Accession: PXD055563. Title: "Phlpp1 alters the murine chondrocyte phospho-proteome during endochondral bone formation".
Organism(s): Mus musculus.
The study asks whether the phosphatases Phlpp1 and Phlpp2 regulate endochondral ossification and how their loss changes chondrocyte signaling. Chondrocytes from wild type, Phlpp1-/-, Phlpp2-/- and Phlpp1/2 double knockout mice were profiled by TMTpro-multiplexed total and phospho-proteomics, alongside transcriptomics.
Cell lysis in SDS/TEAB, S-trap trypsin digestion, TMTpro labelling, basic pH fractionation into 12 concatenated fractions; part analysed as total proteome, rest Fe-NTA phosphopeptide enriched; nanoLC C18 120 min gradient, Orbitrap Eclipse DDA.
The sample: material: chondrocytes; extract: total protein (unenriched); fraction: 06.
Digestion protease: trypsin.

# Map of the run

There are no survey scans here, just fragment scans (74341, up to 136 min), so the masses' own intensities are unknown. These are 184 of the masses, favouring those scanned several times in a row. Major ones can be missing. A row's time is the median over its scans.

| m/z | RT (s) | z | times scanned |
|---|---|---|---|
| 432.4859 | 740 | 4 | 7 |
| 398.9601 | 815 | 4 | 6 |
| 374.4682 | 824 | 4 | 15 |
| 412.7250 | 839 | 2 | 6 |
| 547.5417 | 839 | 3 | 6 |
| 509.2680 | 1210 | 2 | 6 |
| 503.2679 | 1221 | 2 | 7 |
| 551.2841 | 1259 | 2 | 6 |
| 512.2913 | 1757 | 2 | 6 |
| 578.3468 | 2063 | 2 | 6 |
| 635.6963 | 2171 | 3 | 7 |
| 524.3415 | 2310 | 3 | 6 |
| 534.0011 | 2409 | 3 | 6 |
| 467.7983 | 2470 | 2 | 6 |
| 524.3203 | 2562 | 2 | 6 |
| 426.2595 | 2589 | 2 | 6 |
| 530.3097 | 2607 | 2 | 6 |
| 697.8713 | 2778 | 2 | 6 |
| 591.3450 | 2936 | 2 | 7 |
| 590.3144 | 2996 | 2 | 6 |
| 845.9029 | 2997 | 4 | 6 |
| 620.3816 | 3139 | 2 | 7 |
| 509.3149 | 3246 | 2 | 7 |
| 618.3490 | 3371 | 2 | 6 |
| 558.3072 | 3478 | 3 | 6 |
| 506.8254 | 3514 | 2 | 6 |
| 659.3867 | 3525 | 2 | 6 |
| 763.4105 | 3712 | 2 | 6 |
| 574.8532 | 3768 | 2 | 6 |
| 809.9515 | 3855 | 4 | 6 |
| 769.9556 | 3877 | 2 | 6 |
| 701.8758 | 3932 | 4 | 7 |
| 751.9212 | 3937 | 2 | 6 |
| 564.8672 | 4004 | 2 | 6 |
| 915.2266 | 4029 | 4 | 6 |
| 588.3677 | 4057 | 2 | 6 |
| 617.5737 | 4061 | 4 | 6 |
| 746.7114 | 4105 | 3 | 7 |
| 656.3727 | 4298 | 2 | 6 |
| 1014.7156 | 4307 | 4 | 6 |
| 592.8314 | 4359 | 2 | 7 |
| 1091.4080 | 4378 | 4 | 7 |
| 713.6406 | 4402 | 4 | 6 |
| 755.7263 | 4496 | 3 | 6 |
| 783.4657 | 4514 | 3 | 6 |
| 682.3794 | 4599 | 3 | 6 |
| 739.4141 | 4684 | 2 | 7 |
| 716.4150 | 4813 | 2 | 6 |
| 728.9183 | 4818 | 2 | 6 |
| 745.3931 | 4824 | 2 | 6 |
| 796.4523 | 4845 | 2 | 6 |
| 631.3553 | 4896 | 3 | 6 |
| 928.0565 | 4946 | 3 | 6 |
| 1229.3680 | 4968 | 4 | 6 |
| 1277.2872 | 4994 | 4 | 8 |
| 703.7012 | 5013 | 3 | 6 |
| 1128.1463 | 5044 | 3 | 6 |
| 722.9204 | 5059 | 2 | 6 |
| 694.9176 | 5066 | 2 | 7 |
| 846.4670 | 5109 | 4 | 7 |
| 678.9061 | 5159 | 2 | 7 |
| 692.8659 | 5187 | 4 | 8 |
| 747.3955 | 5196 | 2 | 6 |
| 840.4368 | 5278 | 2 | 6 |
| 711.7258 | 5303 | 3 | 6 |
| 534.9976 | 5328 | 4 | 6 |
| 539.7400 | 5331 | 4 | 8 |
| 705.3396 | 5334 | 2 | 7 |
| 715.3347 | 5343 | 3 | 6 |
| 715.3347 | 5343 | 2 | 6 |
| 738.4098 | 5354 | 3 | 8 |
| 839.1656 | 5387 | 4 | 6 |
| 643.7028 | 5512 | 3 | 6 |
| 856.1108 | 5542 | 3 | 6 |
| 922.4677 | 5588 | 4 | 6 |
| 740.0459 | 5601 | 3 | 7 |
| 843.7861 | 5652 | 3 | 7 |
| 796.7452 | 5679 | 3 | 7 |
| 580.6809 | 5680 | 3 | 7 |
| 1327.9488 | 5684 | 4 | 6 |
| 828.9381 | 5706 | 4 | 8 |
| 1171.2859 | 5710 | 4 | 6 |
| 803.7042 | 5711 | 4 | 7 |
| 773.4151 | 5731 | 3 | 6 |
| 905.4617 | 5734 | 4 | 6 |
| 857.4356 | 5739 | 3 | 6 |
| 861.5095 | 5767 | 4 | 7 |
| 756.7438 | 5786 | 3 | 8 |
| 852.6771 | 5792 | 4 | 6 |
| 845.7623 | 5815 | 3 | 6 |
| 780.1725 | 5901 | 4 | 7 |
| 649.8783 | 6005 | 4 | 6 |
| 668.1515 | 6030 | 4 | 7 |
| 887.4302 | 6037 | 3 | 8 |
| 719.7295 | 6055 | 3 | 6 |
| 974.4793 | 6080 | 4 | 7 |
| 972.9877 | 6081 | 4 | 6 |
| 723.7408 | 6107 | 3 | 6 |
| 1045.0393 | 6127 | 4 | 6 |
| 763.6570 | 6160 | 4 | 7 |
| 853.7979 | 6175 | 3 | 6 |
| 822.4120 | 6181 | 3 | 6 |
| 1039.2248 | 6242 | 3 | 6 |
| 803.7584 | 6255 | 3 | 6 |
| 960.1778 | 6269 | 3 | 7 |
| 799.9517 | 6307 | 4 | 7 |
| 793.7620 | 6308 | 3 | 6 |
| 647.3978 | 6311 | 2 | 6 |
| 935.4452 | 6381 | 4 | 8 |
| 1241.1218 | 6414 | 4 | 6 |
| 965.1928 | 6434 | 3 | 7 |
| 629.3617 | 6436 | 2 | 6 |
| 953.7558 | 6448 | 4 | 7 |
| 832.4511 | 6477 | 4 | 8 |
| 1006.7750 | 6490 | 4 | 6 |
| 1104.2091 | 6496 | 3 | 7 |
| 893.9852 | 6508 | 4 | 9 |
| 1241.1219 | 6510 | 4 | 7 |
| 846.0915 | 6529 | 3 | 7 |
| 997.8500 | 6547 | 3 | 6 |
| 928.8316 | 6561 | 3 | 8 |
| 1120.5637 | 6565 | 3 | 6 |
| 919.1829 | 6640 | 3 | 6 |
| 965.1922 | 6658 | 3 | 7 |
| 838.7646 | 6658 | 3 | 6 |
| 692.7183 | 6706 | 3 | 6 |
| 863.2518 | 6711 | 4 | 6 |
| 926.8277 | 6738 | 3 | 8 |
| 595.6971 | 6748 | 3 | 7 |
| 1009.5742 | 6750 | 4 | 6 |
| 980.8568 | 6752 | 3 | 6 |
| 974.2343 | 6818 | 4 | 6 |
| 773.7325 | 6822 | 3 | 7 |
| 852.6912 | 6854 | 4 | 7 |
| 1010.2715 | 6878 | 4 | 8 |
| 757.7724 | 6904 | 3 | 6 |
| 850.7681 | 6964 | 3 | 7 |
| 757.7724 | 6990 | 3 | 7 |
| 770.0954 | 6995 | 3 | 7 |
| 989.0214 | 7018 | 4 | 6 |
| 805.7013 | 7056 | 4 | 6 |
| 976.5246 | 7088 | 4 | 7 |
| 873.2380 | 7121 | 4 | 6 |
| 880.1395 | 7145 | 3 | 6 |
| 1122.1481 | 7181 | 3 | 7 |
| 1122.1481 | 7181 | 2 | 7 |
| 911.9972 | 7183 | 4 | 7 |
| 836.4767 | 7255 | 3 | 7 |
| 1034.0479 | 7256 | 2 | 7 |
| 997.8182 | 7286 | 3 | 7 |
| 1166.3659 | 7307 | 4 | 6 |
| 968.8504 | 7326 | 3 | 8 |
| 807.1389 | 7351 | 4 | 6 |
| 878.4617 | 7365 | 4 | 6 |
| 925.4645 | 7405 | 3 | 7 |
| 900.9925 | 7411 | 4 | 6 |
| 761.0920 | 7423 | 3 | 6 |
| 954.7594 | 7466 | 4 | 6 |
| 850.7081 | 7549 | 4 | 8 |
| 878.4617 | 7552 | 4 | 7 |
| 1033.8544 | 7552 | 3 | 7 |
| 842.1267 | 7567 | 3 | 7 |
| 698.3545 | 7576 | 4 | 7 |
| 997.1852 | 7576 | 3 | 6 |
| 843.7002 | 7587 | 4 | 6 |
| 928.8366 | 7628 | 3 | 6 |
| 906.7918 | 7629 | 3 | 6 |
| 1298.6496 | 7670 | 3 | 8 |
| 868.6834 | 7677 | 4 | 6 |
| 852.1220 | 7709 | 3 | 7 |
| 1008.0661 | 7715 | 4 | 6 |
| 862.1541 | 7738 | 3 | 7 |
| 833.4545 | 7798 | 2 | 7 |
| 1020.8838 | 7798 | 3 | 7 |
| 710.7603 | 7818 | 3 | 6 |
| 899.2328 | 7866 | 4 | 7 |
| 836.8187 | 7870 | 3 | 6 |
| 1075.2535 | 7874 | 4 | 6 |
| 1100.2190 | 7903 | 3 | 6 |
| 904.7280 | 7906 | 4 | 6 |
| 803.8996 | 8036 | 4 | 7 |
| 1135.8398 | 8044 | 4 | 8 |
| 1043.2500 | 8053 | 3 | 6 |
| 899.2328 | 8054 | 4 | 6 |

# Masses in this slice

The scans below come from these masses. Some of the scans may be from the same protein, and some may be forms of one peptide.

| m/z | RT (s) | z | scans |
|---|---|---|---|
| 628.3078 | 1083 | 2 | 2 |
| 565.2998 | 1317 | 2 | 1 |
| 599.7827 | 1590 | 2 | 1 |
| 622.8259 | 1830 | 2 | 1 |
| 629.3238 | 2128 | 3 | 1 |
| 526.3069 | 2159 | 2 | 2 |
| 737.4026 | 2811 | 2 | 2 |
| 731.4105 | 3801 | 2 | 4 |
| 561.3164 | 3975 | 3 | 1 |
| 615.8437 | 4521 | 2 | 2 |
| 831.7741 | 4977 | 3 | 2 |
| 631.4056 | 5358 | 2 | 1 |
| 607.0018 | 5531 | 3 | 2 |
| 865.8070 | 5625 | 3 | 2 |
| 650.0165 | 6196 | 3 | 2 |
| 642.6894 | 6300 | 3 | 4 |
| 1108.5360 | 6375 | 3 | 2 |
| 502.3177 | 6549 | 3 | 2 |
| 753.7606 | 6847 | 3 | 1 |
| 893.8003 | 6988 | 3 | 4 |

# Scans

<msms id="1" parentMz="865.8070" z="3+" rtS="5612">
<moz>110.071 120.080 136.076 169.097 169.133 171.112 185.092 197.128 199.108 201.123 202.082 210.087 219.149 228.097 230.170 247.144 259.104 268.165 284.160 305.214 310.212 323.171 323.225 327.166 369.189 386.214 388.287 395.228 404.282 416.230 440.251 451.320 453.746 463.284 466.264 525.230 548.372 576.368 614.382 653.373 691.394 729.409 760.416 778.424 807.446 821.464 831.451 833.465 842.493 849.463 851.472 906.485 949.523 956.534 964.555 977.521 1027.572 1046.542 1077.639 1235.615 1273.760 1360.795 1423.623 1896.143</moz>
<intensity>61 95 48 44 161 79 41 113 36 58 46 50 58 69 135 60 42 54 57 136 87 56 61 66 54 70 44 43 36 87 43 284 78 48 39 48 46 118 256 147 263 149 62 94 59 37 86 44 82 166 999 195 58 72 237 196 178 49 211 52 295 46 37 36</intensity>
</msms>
Suggested sequence: [TMTpro]-ASLDSAGASGNSPVLLPTPAVGGPR, 0.99
Source protein: Rhotekin (Rtkn, Q8C6B2)
Ion assignments: 169.097 = int PA, 169.133 = int PV-CO, 171.112 = int AV, 185.092 = int SP, 197.128 = int PV, 199.108 = int PT, 201.123 = int SL, 202.082 = int NS, 259.104 = int SGN, 268.165 = int PAV, 284.160 = int SPV, 305.214 = cleaved tag, 310.212 = int PVL, 369.189 = y4-NH3, 386.214 = y4, 463.284 = b2, 466.264 = int PTPAV, 548.372 = a3, 576.368 = b3, 653.373 = y7, 691.394 = b4, 729.409 = y15-NH3++, 760.416 = b5-H2O, 778.424 = b5, 821.464 = a6, 831.451 = b6-H2O, 833.465 = y9-H2O, 849.463 = b6, 851.472 = y9, 906.485 = b7, 949.523 = a8, 964.555 = y10, 977.521 = b8, 1046.542 = b9-H2O, 1077.639 = y11, 1235.615 = b11, 1273.760 = y13, 1360.795 = y14

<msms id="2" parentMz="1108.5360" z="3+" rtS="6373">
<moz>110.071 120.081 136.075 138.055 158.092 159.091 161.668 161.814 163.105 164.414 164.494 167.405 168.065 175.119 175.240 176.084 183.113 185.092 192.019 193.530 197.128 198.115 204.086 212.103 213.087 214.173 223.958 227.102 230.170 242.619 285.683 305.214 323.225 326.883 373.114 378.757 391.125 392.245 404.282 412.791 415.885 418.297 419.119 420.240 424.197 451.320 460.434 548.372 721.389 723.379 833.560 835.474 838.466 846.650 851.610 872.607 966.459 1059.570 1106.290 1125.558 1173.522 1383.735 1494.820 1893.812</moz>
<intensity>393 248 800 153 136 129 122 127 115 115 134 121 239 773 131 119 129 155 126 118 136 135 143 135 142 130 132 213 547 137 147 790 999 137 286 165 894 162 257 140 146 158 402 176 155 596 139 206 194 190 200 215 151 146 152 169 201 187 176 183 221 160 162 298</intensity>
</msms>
Suggested sequence: no peptide assigned

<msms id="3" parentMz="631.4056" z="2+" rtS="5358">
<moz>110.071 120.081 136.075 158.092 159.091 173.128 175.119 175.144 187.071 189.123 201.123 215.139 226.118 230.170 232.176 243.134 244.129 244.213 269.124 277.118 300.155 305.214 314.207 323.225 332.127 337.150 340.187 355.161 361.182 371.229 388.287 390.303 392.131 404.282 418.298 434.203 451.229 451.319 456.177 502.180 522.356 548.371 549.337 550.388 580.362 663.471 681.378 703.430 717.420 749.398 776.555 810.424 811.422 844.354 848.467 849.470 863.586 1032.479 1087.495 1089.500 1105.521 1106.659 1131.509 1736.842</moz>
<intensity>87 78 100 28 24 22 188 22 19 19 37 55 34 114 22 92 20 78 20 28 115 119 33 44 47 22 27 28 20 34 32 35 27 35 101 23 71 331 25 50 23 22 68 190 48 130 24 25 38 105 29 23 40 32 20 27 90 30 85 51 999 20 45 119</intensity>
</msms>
Suggested sequence: IEGVSLLVK[TMTpro], 0.99
Source protein: Large ribosomal subunit protein uL30-like 1 (Rpl7l1, Q9D8M4)
Ion assignments: 215.139 = a2, 226.118 = int GVS-H2O, 243.134 = b2, 244.129 = int GVS, 300.155 = b3, 305.214 = cleaved tag, 314.207 = int SLL, 451.319 = y1, 550.388 = y2, 663.471 = y3, 776.555 = y4, 863.586 = y5

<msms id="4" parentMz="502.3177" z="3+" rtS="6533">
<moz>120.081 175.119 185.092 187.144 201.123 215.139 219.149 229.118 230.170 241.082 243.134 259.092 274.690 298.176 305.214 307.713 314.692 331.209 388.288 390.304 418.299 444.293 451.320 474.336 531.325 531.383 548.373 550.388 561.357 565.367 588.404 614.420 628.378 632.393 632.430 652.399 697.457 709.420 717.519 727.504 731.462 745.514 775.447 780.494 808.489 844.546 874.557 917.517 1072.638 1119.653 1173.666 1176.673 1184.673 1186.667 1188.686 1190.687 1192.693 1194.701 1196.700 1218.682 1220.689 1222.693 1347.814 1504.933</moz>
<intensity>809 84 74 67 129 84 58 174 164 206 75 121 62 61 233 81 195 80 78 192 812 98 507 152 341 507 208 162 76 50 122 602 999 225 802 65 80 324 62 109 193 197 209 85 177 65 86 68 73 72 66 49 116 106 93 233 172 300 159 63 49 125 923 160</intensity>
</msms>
Suggested sequence: [TMTpro]-LFSGVFVK[TMTpro], 0.99
Source protein: Large ribosomal subunit protein uL30-like 1 (Rpl7l1, Q9D8M4)
Ion assignments: 120.081 = immonium F, 305.214 = cleaved tag, 390.304 = a1, 418.299 = b1, 451.320 = y1, 550.388 = y2, 565.367 = b2, 652.399 = b3, 697.457 = y3, 709.420 = b4, 780.494 = a5, 808.489 = b5, 1504.933 = parent

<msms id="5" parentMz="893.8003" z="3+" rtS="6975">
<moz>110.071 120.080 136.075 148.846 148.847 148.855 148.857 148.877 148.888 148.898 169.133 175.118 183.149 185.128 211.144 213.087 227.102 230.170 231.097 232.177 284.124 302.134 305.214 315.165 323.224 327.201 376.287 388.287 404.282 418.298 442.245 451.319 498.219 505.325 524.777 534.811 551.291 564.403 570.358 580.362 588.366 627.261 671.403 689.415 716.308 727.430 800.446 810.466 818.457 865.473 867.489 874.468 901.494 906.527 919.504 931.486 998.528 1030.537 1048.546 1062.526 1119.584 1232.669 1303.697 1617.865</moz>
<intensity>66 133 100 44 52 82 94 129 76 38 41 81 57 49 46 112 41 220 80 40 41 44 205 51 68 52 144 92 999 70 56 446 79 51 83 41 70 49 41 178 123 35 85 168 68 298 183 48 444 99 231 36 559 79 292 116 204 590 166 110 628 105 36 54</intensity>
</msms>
Suggested sequence: [TMTpro]-VPSTETEALASNLMGM[Oxidation]FEK[TMTpro], 0.98
Source protein: Rab GDP dissociation inhibitor alpha (Gdi1, P50396)
Ion assignments: 120.080 = immonium F, 185.128 = int AL, 213.087 = int TE-H2O, 231.097 = int TE, 284.124 = int TEA-H2O, 302.134 = int TEA, 305.214 = cleaved tag, 315.165 = int SNL, 376.287 = a1, 404.282 = b1, 451.319 = y1, 570.358 = b3-H2O, 580.362 = y2, 588.366 = b3, 671.403 = b4-H2O, 689.415 = b4, 727.430 = y3, 800.446 = b5-H2O, 810.466 = y4-CH4SO, 818.457 = b5, 867.489 = y5-CH4SO, 874.468 = y4, 901.494 = b6-H2O, 919.504 = b6, 931.486 = y5, 998.528 = y6-CH4SO, 1030.537 = b7-H2O, 1048.546 = b7, 1062.526 = y6, 1119.584 = b8, 1232.669 = b9, 1303.697 = b10, 1617.865 = b13

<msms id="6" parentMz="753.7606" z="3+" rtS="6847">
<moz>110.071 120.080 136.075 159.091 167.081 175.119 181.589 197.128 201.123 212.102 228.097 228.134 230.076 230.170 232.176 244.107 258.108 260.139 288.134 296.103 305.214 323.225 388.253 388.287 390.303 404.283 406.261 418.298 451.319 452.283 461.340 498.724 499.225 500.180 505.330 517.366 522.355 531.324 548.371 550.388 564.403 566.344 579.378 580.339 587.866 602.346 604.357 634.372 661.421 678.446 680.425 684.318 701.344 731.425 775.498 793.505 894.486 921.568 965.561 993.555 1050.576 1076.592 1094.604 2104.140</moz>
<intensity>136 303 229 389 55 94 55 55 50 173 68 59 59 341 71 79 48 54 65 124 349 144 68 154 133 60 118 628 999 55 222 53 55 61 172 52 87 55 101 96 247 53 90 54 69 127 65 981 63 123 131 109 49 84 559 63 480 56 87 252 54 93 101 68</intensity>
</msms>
Suggested sequence: [TMTpro]-TVEPYVTWGFPNLK[TMTpro], 0.99
Source protein: Large ribosomal subunit protein uL30-like 1 (Rpl7l1, Q9D8M4)
Ion assignments: 120.080 = immonium F, 136.075 = immonium Y, 159.091 = immonium W, 201.123 = int VT, 212.102 = int PN, 228.134 = int NL, 244.107 = int WG, 260.139 = int TW-CO, 288.134 = int TW, 305.214 = cleaved tag, 388.253 = y4++, 406.261 = b1, 451.319 = y1, 505.330 = b2, 564.403 = y2, 634.372 = b3, 661.421 = y3-NH3, 678.446 = y3, 731.425 = b4, 775.498 = y4, 894.486 = b5, 965.561 = a6, 993.555 = b6, 1076.592 = b7-H2O, 1094.604 = b7

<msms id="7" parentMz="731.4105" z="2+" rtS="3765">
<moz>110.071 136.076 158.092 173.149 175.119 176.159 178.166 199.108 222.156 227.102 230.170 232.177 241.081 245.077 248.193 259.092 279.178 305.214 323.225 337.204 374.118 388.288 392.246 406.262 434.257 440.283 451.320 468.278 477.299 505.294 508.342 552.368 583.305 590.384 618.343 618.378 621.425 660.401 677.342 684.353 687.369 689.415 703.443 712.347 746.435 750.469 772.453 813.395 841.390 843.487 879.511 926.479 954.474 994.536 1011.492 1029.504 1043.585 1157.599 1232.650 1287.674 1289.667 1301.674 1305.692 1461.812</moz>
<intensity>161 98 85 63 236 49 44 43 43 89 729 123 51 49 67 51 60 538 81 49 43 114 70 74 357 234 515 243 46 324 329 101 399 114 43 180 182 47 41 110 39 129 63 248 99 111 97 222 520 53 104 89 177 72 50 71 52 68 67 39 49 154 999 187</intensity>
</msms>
Suggested sequence: [TMTpro]-YDEELGK[TMTpro], 0.99
Source protein: SPATS2-like protein (Spats2l, Q91WJ7)
Ion assignments: 136.076 = immonium Y, 305.214 = cleaved tag, 374.118 = int DEE, 440.283 = a1, 451.320 = y1, 468.278 = b1, 508.342 = y2, 583.305 = b2, 621.425 = y3, 684.353 = a3, 712.347 = b3, 750.469 = y4, 813.395 = a4, 841.390 = b4, 879.511 = y5, 926.479 = a5, 954.474 = b5, 994.536 = y6, 1011.492 = b6, 1461.812 = parent

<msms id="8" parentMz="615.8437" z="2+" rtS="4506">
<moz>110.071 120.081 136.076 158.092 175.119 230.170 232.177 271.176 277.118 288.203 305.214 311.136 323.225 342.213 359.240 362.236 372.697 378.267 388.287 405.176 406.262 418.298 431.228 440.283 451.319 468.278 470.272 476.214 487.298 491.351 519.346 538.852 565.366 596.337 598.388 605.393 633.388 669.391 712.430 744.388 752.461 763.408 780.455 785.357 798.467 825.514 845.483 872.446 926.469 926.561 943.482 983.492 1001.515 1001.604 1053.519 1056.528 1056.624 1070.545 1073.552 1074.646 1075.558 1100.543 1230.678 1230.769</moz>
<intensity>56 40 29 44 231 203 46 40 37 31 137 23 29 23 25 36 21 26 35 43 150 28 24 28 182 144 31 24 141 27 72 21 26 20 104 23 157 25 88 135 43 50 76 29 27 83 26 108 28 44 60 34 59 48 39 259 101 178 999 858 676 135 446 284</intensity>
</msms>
Suggested sequence: [TMTpro]-YFEQALR, 0.99
Source protein: Prolyl 3-hydroxylase 2 (P3h2, Q8CG71)
Ion assignments: 120.081 = immonium F, 136.076 = immonium Y, 158.092 = y1-NH3, 175.119 = y1, 271.176 = y2-NH3, 288.203 = y2, 305.214 = cleaved tag, 342.213 = y3-NH3, 359.240 = y3, 440.283 = a1, 468.278 = b1, 470.272 = y4-NH3, 487.298 = y4, 744.388 = b3, 763.408 = y6, 872.446 = b4, 943.482 = b5, 1230.678 = parent

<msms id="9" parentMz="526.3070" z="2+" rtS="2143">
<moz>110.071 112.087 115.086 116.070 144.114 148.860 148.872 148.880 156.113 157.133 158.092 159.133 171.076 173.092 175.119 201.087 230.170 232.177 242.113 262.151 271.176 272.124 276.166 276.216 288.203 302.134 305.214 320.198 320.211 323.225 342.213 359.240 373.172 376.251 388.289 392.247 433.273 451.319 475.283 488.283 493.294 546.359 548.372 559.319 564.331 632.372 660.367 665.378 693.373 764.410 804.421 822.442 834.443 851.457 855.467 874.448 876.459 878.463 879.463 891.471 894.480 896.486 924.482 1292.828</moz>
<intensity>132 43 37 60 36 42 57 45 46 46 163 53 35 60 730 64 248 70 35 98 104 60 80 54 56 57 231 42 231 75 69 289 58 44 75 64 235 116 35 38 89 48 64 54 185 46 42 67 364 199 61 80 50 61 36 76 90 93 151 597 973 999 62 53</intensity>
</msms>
Suggested sequence: [TMTpro]-STAEALR, 0.99
Source protein: Protein mono-ADP-ribosyltransferase PARP3 (Parp3, Q3ULW8)
Ion assignments: 112.087 = immonium R-NH3, 158.092 = y1-NH3, 175.119 = y1, 271.176 = y2-NH3, 272.124 = int AEA, 288.203 = y2, 302.134 = int TAE, 305.214 = cleaved tag, 342.213 = y3-NH3, 359.240 = y3, 373.172 = int TAEA, 392.247 = b1, 475.283 = b2-H2O, 488.283 = y4, 493.294 = b2, 559.319 = y5, 564.331 = b3, 660.367 = y6, 665.378 = a4, 693.373 = b4, 764.410 = b5

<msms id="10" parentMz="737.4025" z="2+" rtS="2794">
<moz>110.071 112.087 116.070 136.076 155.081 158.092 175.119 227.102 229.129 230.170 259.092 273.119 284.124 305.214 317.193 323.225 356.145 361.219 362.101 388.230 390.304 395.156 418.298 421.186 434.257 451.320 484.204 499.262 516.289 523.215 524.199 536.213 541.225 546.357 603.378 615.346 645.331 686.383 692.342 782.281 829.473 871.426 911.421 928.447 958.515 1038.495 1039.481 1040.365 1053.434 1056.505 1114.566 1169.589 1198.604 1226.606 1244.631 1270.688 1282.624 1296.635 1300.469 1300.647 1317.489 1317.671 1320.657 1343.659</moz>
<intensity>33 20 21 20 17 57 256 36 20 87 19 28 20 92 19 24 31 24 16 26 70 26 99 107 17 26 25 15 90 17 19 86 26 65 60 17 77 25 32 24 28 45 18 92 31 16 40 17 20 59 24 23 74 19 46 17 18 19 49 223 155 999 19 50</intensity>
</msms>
Suggested sequence: [TMTpro]-LQGPEEQAAAR, 0.99
Source protein: Protein OS-9 (Os9, Q8K2C7)
Ion assignments: 112.087 = immonium R-NH3, 158.092 = y1-NH3, 175.119 = y1, 229.129 = y2-NH3, 284.124 = int GPE, 305.214 = cleaved tag, 317.193 = y3, 356.145 = int PEE, 388.230 = y4, 390.304 = a1, 418.298 = b1, 484.204 = int PEEQ, 499.262 = y5-NH3, 516.289 = y5, 546.357 = b2, 603.378 = b3, 645.331 = y6, 829.473 = b5, 871.426 = y8, 911.421 = y9-NH3, 928.447 = y9, 958.515 = b6, 1038.495 = y10-H2O, 1039.481 = y10-NH3, 1056.505 = y10

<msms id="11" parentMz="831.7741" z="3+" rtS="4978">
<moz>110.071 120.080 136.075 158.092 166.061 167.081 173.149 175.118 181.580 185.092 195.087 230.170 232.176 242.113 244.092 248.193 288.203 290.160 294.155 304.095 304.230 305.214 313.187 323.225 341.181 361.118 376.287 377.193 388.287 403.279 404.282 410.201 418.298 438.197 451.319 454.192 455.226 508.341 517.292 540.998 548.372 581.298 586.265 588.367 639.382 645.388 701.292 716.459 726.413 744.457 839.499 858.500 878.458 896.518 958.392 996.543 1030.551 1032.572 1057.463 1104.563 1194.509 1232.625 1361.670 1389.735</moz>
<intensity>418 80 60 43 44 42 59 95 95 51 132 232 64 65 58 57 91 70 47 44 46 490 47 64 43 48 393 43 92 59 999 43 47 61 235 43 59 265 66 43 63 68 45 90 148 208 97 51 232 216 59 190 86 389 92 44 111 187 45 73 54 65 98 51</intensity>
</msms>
Suggested sequence: [TMTpro]-VPSGVNMDGAEVHGLSMGK[TMTpro], 0.99
Source protein: Prolyl 3-hydroxylase 2 (P3h2, Q8CG71)
Ion assignments: 110.071 = immonium H, 167.081 = int PS-H2O, 185.092 = int PS, 195.087 = int HG, 242.113 = int PSG, 244.092 = int DGA, 294.155 = int VHG, 304.095 = int MDG, 305.214 = cleaved tag, 341.181 = int PSGV, 361.118 = int NMD, 376.287 = a1, 404.282 = b1, 451.319 = y1, 455.226 = int PSGVN, 508.341 = y2, 517.292 = y7++, 586.265 = int PSGVNM, 588.367 = b3, 639.382 = y3, 645.388 = b4, 716.459 = a5, 726.413 = y4, 744.457 = b5, 839.499 = y5, 858.500 = b6, 896.518 = y6, 1104.563 = b8, 1232.625 = b10, 1361.670 = b11, 1389.735 = y11

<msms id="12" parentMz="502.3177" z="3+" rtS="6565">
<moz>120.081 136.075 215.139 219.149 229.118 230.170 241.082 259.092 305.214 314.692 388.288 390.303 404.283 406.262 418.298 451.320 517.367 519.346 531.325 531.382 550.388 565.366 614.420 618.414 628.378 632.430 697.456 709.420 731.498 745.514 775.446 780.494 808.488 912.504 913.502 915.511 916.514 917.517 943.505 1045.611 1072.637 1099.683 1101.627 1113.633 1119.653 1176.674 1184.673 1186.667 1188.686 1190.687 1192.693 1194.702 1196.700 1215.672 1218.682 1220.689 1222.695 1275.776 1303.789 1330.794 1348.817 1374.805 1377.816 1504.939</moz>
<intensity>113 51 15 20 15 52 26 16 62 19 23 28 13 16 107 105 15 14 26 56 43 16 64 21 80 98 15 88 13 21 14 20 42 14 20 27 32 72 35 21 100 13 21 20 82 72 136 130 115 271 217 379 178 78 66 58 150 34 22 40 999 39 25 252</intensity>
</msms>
Same precursor as scan 4. Recurring here: that scan's b1, b2, b4, b5, y1, y2 and y3.
Suggested sequence: [TMTpro]-LFSGVFVK[TMTpro], 0.90
Source protein: Large ribosomal subunit protein uL30-like 1 (Rpl7l1, Q9D8M4)
Ion assignments: 120.081 = immonium F, 305.214 = cleaved tag, 390.303 = a1, 418.298 = b1, 451.320 = y1, 550.388 = y2, 565.366 = b2, 697.456 = y3, 709.420 = b4, 780.494 = a5, 808.488 = b5, 1504.939 = parent

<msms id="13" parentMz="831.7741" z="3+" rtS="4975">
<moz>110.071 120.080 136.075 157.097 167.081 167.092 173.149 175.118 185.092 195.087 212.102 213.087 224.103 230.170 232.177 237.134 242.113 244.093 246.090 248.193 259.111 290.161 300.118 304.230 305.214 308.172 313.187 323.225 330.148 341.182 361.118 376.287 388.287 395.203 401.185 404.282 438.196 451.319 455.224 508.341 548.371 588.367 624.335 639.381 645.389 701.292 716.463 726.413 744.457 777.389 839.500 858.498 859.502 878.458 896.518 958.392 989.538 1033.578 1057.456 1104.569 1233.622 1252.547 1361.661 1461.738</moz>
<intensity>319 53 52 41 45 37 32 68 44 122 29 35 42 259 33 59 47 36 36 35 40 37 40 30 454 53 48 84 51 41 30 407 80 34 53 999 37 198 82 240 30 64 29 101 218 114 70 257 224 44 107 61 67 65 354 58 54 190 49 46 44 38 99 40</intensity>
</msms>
Same precursor as scan 11 and at about the same time. Shared peaks include that scan's b8, b11, y1, y2, y3, y4, y5 and y6.
Suggested sequence: [TMTpro]-VPSGVNMDGAEVHGLSMGK[TMTpro], 0.99
Source protein: Prolyl 3-hydroxylase 2 (P3h2, Q8CG71)
Ion assignments: 110.071 = immonium H, 157.097 = int GV, 167.081 = int PS-H2O, 167.092 = int HG-CO, 185.092 = int PS, 195.087 = int HG, 224.103 = int PSG-H2O, 237.134 = int VH, 242.113 = int PSG, 244.093 = int DGA, 246.090 = int NM, 305.214 = cleaved tag, 308.172 = int HGL, 341.182 = int PSGV, 361.118 = int NMD, 376.287 = a1, 395.203 = int HGLS, 404.282 = b1, 451.319 = y1, 455.224 = int PSGVN, 508.341 = y2, 588.367 = b3, 639.381 = y3, 645.389 = b4, 716.463 = a5, 726.413 = y4, 744.457 = b5, 839.500 = y5, 858.498 = b6, 859.502 = b6 13C, 896.518 = y6, 989.538 = b7, 1033.578 = y7, 1104.569 = b8, 1361.661 = b11

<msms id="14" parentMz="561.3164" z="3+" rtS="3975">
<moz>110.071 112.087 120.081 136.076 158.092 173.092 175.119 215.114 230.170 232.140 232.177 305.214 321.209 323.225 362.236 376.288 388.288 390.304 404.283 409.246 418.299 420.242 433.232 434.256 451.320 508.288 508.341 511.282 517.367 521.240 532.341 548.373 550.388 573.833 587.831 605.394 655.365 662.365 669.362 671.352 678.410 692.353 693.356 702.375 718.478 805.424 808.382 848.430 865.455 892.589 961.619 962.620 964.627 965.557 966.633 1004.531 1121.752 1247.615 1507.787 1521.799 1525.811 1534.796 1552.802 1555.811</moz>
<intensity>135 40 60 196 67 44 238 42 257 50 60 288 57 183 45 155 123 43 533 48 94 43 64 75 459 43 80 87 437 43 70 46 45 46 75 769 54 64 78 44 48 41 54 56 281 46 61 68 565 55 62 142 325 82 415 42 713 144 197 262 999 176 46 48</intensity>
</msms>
Suggested sequence: [TMTpro]-INERPPYYLGR, 0.99
Source protein: tRNA-dihydrouridine(47) synthase [NAD(P)(+)]-like (Dus3l, Q91XI1)
Ion assignments: 112.087 = immonium R-NH3, 136.076 = immonium Y, 158.092 = y1-NH3, 175.119 = y1, 215.114 = y2-NH3, 232.140 = y2, 305.214 = cleaved tag, 390.304 = a1, 409.246 = b4++, 418.299 = b1, 433.232 = y7++, 508.288 = y4, 511.282 = y8++, 532.341 = b2, 587.831 = b7++, 669.362 = b8++, 671.352 = y5, 848.430 = y7-NH3, 865.455 = y7, 1004.531 = y8-NH3, 1247.615 = y10-NH3

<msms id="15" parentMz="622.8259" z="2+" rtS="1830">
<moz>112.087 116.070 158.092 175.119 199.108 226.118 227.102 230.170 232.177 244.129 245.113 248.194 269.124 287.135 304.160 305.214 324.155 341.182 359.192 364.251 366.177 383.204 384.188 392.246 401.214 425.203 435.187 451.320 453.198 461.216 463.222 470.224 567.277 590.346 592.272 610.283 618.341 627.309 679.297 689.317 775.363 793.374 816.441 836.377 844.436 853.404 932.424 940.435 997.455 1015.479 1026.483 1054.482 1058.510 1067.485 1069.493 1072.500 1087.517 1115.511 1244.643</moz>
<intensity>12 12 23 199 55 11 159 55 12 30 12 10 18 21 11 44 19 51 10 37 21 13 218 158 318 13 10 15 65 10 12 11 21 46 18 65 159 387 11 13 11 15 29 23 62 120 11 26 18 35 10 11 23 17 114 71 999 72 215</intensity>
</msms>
Suggested sequence: [TMTpro]-SPEPEPER, 0.99
Source protein: Prolyl 3-hydroxylase 2 (P3h2, Q8CG71)
Ion assignments: 112.087 = immonium R-NH3, 158.092 = y1-NH3, 175.119 = y1, 199.108 = int PE-CO, 227.102 = int PE, 287.135 = y2-NH3, 304.160 = y2, 305.214 = cleaved tag, 324.155 = int PEP, 364.251 = a1, 383.204 = y3-H2O, 384.188 = y3-NH3, 392.246 = b1, 401.214 = y3, 453.198 = int PEPE, 590.346 = a3, 610.283 = y5-NH3, 618.341 = b3, 627.309 = y5, 679.297 = int PEPEPE, 816.441 = a5, 836.377 = y7-NH3, 844.436 = b5, 853.404 = y7, 1244.643 = parent

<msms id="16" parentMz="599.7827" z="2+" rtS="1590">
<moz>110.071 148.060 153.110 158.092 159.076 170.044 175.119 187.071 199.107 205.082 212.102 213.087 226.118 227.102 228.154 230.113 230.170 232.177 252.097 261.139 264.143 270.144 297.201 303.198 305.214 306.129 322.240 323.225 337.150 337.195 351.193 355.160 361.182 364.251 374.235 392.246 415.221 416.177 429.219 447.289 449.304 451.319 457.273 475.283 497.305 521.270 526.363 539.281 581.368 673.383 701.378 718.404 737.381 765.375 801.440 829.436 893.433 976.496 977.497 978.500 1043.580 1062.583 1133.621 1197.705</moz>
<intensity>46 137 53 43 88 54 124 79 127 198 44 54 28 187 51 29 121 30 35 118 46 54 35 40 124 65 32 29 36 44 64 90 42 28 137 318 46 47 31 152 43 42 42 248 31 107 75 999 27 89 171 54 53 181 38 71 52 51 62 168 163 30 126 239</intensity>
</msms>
Suggested sequence: [TMTpro]-SM[Oxidation]PEQTGE, 0.99
Source protein: Large ribosomal subunit protein eL30 (Rpl30, P62889)
Ion assignments: 148.060 = y1, 187.071 = y2-H2O, 205.082 = y2, 305.214 = cleaved tag, 306.129 = y3, 337.150 = int PEQ-H2O, 355.160 = int PEQ, 364.251 = a1, 392.246 = b1, 416.177 = y4-H2O, 475.283 = b2-CH4SO, 521.270 = b2-H2O, 539.281 = b2, 701.378 = b4-CH4SO, 737.381 = a4, 765.375 = b4, 829.436 = b5-CH4SO, 893.433 = b5

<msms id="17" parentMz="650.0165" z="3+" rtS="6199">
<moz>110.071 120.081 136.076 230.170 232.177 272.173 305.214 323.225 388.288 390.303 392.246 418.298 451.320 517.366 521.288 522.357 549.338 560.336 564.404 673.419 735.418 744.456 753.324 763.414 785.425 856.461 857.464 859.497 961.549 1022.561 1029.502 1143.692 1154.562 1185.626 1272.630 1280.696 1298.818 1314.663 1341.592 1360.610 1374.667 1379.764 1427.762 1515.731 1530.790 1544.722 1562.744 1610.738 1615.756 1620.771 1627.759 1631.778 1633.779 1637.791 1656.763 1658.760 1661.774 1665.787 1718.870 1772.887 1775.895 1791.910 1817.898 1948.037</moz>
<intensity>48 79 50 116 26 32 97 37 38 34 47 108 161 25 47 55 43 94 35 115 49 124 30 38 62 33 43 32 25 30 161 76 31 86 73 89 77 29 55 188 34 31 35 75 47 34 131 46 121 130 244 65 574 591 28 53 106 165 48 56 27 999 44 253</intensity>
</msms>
Suggested sequence: no peptide assigned

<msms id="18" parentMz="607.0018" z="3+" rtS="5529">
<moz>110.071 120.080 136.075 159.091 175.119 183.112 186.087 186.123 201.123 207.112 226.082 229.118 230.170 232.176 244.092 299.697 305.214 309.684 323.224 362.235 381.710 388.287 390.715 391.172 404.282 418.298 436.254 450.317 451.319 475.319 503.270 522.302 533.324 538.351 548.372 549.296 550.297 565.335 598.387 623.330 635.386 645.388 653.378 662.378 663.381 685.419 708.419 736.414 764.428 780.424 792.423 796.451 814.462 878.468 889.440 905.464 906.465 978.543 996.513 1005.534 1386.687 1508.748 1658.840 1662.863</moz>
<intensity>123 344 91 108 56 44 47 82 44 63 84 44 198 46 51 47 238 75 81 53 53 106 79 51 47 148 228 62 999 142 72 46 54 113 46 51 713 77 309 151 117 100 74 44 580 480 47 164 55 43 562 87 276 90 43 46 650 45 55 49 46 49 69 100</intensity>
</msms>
Suggested sequence: [TMTpro]-MNLENVESFK[TMTpro], 0.99
Source protein: TGF-beta receptor type-2 (Tgfbr2, Q62312)
Ion assignments: 120.080 = immonium F, 201.123 = int VE-CO, 226.082 = int EN-H2O, 229.118 = int VE, 244.092 = int EN, 299.697 = y2++, 305.214 = cleaved tag, 436.254 = b1, 451.319 = y1, 522.302 = a2, 550.297 = b2, 598.387 = y2, 635.386 = a3, 663.381 = b3, 685.419 = y3, 764.428 = a4, 792.423 = b4, 796.451 = y4-H2O, 814.462 = y4, 878.468 = a5, 889.440 = b5-NH3, 906.465 = b5, 1005.534 = b6

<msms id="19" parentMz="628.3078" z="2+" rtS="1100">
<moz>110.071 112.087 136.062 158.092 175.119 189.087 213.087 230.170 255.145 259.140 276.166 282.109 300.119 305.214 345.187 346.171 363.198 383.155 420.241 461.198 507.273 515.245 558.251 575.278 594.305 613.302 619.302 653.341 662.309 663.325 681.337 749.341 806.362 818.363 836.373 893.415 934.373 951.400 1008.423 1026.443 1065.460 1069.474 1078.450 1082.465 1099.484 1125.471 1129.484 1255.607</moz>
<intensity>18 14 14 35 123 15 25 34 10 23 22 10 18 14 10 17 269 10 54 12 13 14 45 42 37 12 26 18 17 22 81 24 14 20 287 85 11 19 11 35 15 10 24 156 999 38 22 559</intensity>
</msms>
Suggested sequence: [TMTpro]-DSSSPDSTR, 0.99
Source protein: SPATS2-like protein (Spats2l, Q91WJ7)
Ion assignments: 112.087 = immonium R-NH3, 158.092 = y1-NH3, 175.119 = y1, 259.140 = y2-NH3, 276.166 = y2, 282.109 = int SPD-H2O, 300.119 = int SPD, 305.214 = cleaved tag, 345.187 = y3-H2O, 346.171 = y3-NH3, 363.198 = y3, 420.241 = b1, 461.198 = y4-NH3, 507.273 = b2, 558.251 = y5-NH3, 575.278 = y5, 594.305 = b3, 619.302 = parent-H2O++, 653.341 = a4, 662.309 = y6, 663.325 = b4-H2O, 681.337 = b4, 749.341 = y7, 818.363 = y8-H2O, 836.373 = y8, 893.415 = b6, 1255.607 = parent

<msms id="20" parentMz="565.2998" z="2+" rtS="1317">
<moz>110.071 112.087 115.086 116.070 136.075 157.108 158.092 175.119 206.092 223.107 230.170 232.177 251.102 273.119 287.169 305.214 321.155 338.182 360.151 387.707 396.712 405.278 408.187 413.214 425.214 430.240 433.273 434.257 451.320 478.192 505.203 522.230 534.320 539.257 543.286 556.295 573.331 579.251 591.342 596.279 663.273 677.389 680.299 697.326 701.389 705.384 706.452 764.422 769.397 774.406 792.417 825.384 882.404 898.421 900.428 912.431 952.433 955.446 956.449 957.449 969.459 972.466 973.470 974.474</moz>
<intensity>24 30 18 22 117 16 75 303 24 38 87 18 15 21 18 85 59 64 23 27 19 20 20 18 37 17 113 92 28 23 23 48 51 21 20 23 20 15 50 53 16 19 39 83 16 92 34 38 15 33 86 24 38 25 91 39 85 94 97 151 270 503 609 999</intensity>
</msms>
Suggested sequence: [TMTpro]-QTGNSYR, 0.99
Source protein: Protein mono-ADP-ribosyltransferase PARP3 (Parp3, Q3ULW8)
Ion assignments: 112.087 = immonium R-NH3, 136.075 = immonium Y, 157.108 = y1-H2O, 158.092 = y1-NH3, 175.119 = y1, 273.119 = int TGN, 305.214 = cleaved tag, 321.155 = y2-NH3, 338.182 = y2, 360.151 = int TGNS, 405.278 = a1, 408.187 = y3-NH3, 425.214 = y3, 433.273 = b1, 522.230 = y4-NH3, 534.320 = b2, 539.257 = y4, 556.295 = parent-H2O++, 573.331 = b3-H2O, 579.251 = y5-NH3, 591.342 = b3, 596.279 = y5, 677.389 = a4, 680.299 = y6-NH3, 697.326 = y6, 705.384 = b4, 764.422 = a5, 774.406 = b5-H2O, 792.417 = b5

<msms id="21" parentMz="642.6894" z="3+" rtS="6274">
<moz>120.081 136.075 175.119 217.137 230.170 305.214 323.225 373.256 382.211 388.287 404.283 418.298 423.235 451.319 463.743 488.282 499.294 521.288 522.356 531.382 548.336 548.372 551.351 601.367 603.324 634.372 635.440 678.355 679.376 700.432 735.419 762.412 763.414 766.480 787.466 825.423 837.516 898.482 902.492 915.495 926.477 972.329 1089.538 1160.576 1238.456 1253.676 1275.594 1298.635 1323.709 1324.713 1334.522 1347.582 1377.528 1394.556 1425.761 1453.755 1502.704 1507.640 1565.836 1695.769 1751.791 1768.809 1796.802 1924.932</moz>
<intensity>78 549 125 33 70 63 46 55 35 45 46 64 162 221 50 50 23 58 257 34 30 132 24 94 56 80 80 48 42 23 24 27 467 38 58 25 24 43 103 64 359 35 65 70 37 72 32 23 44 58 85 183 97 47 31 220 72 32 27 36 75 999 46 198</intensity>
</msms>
Suggested sequence: [TMTpro]-SEIEYYAMLAK[TMTpro], 0.99
Source protein: Large ribosomal subunit protein eL30 (Rpl30, P62889)
Ion assignments: 136.075 = immonium Y, 305.214 = cleaved tag, 451.319 = y1, 521.288 = b2, 522.356 = y2, 634.372 = b3, 635.440 = y3, 735.419 = a4, 763.414 = b4, 766.480 = y4, 837.516 = y5, 898.482 = a5, 926.477 = b5, 1089.538 = b6, 1160.576 = b7

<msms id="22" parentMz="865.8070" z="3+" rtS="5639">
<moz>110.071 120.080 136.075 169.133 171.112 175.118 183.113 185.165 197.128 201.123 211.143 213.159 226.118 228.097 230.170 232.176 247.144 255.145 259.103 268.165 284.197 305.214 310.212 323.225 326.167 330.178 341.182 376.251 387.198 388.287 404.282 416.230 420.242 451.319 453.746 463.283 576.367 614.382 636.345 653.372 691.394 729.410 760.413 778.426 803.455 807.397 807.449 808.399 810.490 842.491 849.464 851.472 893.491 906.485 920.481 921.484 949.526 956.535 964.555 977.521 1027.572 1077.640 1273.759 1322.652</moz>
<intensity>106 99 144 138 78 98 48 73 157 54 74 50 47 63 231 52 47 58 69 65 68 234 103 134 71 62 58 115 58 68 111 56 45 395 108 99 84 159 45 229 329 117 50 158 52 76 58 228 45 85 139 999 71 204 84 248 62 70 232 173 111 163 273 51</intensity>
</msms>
The same precursor as scan 1 and at about the same time. Recurring here: that scan's b6, b7, b8, y7, y9, y10, y11 and y13.
Suggested sequence: [TMTpro]-ASLDSAGASGNSPVLLPTPAVGGPR, 0.99
Source protein: Rhotekin (Rtkn, Q8C6B2)
Ion assignments: 169.133 = int PV-CO, 171.112 = int AV, 175.118 = y1, 183.113 = int SL-H2O, 185.165 = int VL-CO, 197.128 = int PV, 201.123 = int SL, 211.143 = int LP, 213.159 = int VL, 255.145 = y2-NH3, 259.103 = int SGN, 268.165 = int PAV, 305.214 = cleaved tag, 310.212 = int PVL, 376.251 = b1, 463.283 = b2, 576.367 = b3, 636.345 = y7-NH3, 653.372 = y7, 691.394 = b4, 729.410 = y15-NH3++, 760.413 = b5-H2O, 778.426 = b5, 849.464 = b6, 851.472 = y9, 906.485 = b7, 949.526 = a8, 964.555 = y10, 977.521 = b8, 1077.640 = y11, 1273.759 = y13, 1322.652 = b12

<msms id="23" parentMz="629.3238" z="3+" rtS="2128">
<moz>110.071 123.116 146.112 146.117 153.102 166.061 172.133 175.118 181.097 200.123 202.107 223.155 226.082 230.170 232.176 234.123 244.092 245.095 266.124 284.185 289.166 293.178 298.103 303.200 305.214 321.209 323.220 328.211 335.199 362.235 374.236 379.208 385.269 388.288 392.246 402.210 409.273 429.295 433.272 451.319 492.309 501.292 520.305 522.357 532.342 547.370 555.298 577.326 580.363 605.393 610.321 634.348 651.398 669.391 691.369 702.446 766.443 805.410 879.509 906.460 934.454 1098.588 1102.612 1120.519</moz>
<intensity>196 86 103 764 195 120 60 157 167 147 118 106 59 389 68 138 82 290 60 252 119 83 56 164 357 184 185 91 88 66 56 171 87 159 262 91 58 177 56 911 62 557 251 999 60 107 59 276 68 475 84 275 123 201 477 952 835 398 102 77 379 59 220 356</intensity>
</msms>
Suggested sequence: [TMTpro]-SQGGGNEADPM[Oxidation]AK[TMTpro], 0.99
Source protein: SPATS2-like protein (Spats2l, Q91WJ7)
Ion assignments: 226.082 = int NE-H2O, 244.092 = int NE, 245.095 = int PM[Oxidation], 303.200 = y3-CH4SO++, 305.214 = cleaved tag, 335.199 = y3++, 392.246 = b1, 451.319 = y1, 492.309 = a2, 520.305 = b2, 522.357 = y2, 577.326 = b3, 605.393 = y3-CH4SO, 634.348 = b4, 669.391 = y3, 691.369 = b5, 702.446 = y4-CH4SO, 766.443 = y4, 805.410 = b6, 906.460 = a7, 934.454 = b7, 1120.519 = b9

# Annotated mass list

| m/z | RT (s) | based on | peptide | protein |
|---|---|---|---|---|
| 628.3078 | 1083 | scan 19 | [TMTpro]-DSSSPDSTR | Spats2l |
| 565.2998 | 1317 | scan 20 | [TMTpro]-QTGNSYR | Parp3 |
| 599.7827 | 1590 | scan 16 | [TMTpro]-SM[Oxidation]PEQTGE | Rpl30 |
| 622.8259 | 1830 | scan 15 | [TMTpro]-SPEPEPER | P3h2 |
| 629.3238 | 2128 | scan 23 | [TMTpro]-SQGGGNEADPM[Oxidation]AK[TMTpro] | Spats2l |
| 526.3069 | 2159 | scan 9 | [TMTpro]-STAEALR | Parp3 |
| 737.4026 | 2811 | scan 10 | [TMTpro]-LQGPEEQAAAR | Os9 |
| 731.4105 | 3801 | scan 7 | [TMTpro]-YDEELGK[TMTpro] | Spats2l |
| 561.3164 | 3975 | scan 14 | [TMTpro]-INERPPYYLGR | Dus3l |
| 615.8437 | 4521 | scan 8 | [TMTpro]-YFEQALR | P3h2 |
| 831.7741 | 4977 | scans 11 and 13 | [TMTpro]-VPSGVNMDGAEVHGLSMGK[TMTpro] | P3h2 |
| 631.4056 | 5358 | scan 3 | IEGVSLLVK[TMTpro] | Rpl7l1 |
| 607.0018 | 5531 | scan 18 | [TMTpro]-MNLENVESFK[TMTpro] | Tgfbr2 |
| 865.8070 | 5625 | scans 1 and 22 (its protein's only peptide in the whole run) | [TMTpro]-ASLDSAGASGNSPVLLPTPAVGGPR | Rtkn (rests on one peptide) |
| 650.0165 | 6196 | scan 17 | not assigned | - |
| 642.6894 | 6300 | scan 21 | [TMTpro]-SEIEYYAMLAK[TMTpro] | Rpl30 |
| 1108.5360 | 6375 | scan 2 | not assigned | - |
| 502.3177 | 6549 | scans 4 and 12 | [TMTpro]-LFSGVFVK[TMTpro] | Rpl7l1 |
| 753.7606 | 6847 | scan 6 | [TMTpro]-TVEPYVTWGFPNLK[TMTpro] | Rpl7l1 |
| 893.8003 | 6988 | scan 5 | [TMTpro]-VPSTETEALASNLMGM[Oxidation]FEK[TMTpro] | Gdi1 |

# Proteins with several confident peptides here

- Scans 3, 4, 6 and 12: 3 peptides of Large ribosomal subunit protein uL30-like 1 (Rpl7l1, Q9D8M4). These scans cover residues 96-104, 115-122 and 133-146 of its 246 residues.
- Scans 7, 19 and 23: 3 peptides of SPATS2-like protein (Spats2l, Q91WJ7). These scans cover residues 114-122, 327-333 and 452-464 of its 558 residues.
- Scans 8, 11, 13 and 15: 3 peptides of Prolyl 3-hydroxylase 2 (P3h2, Q8CG71). These scans cover residues 29-36, 227-233 and 406-424 of its 703 residues.
- Scans 9 and 20: 2 peptides of Protein mono-ADP-ribosyltransferase PARP3 (Parp3, Q3ULW8). These scans cover residues 29-35 and 345-351 of its 533 residues.
- Scans 16 and 21: 2 peptides of Large ribosomal subunit protein eL30 (Rpl30, P62889). These scans cover residues 58-68 and 107-114 of its 115 residues.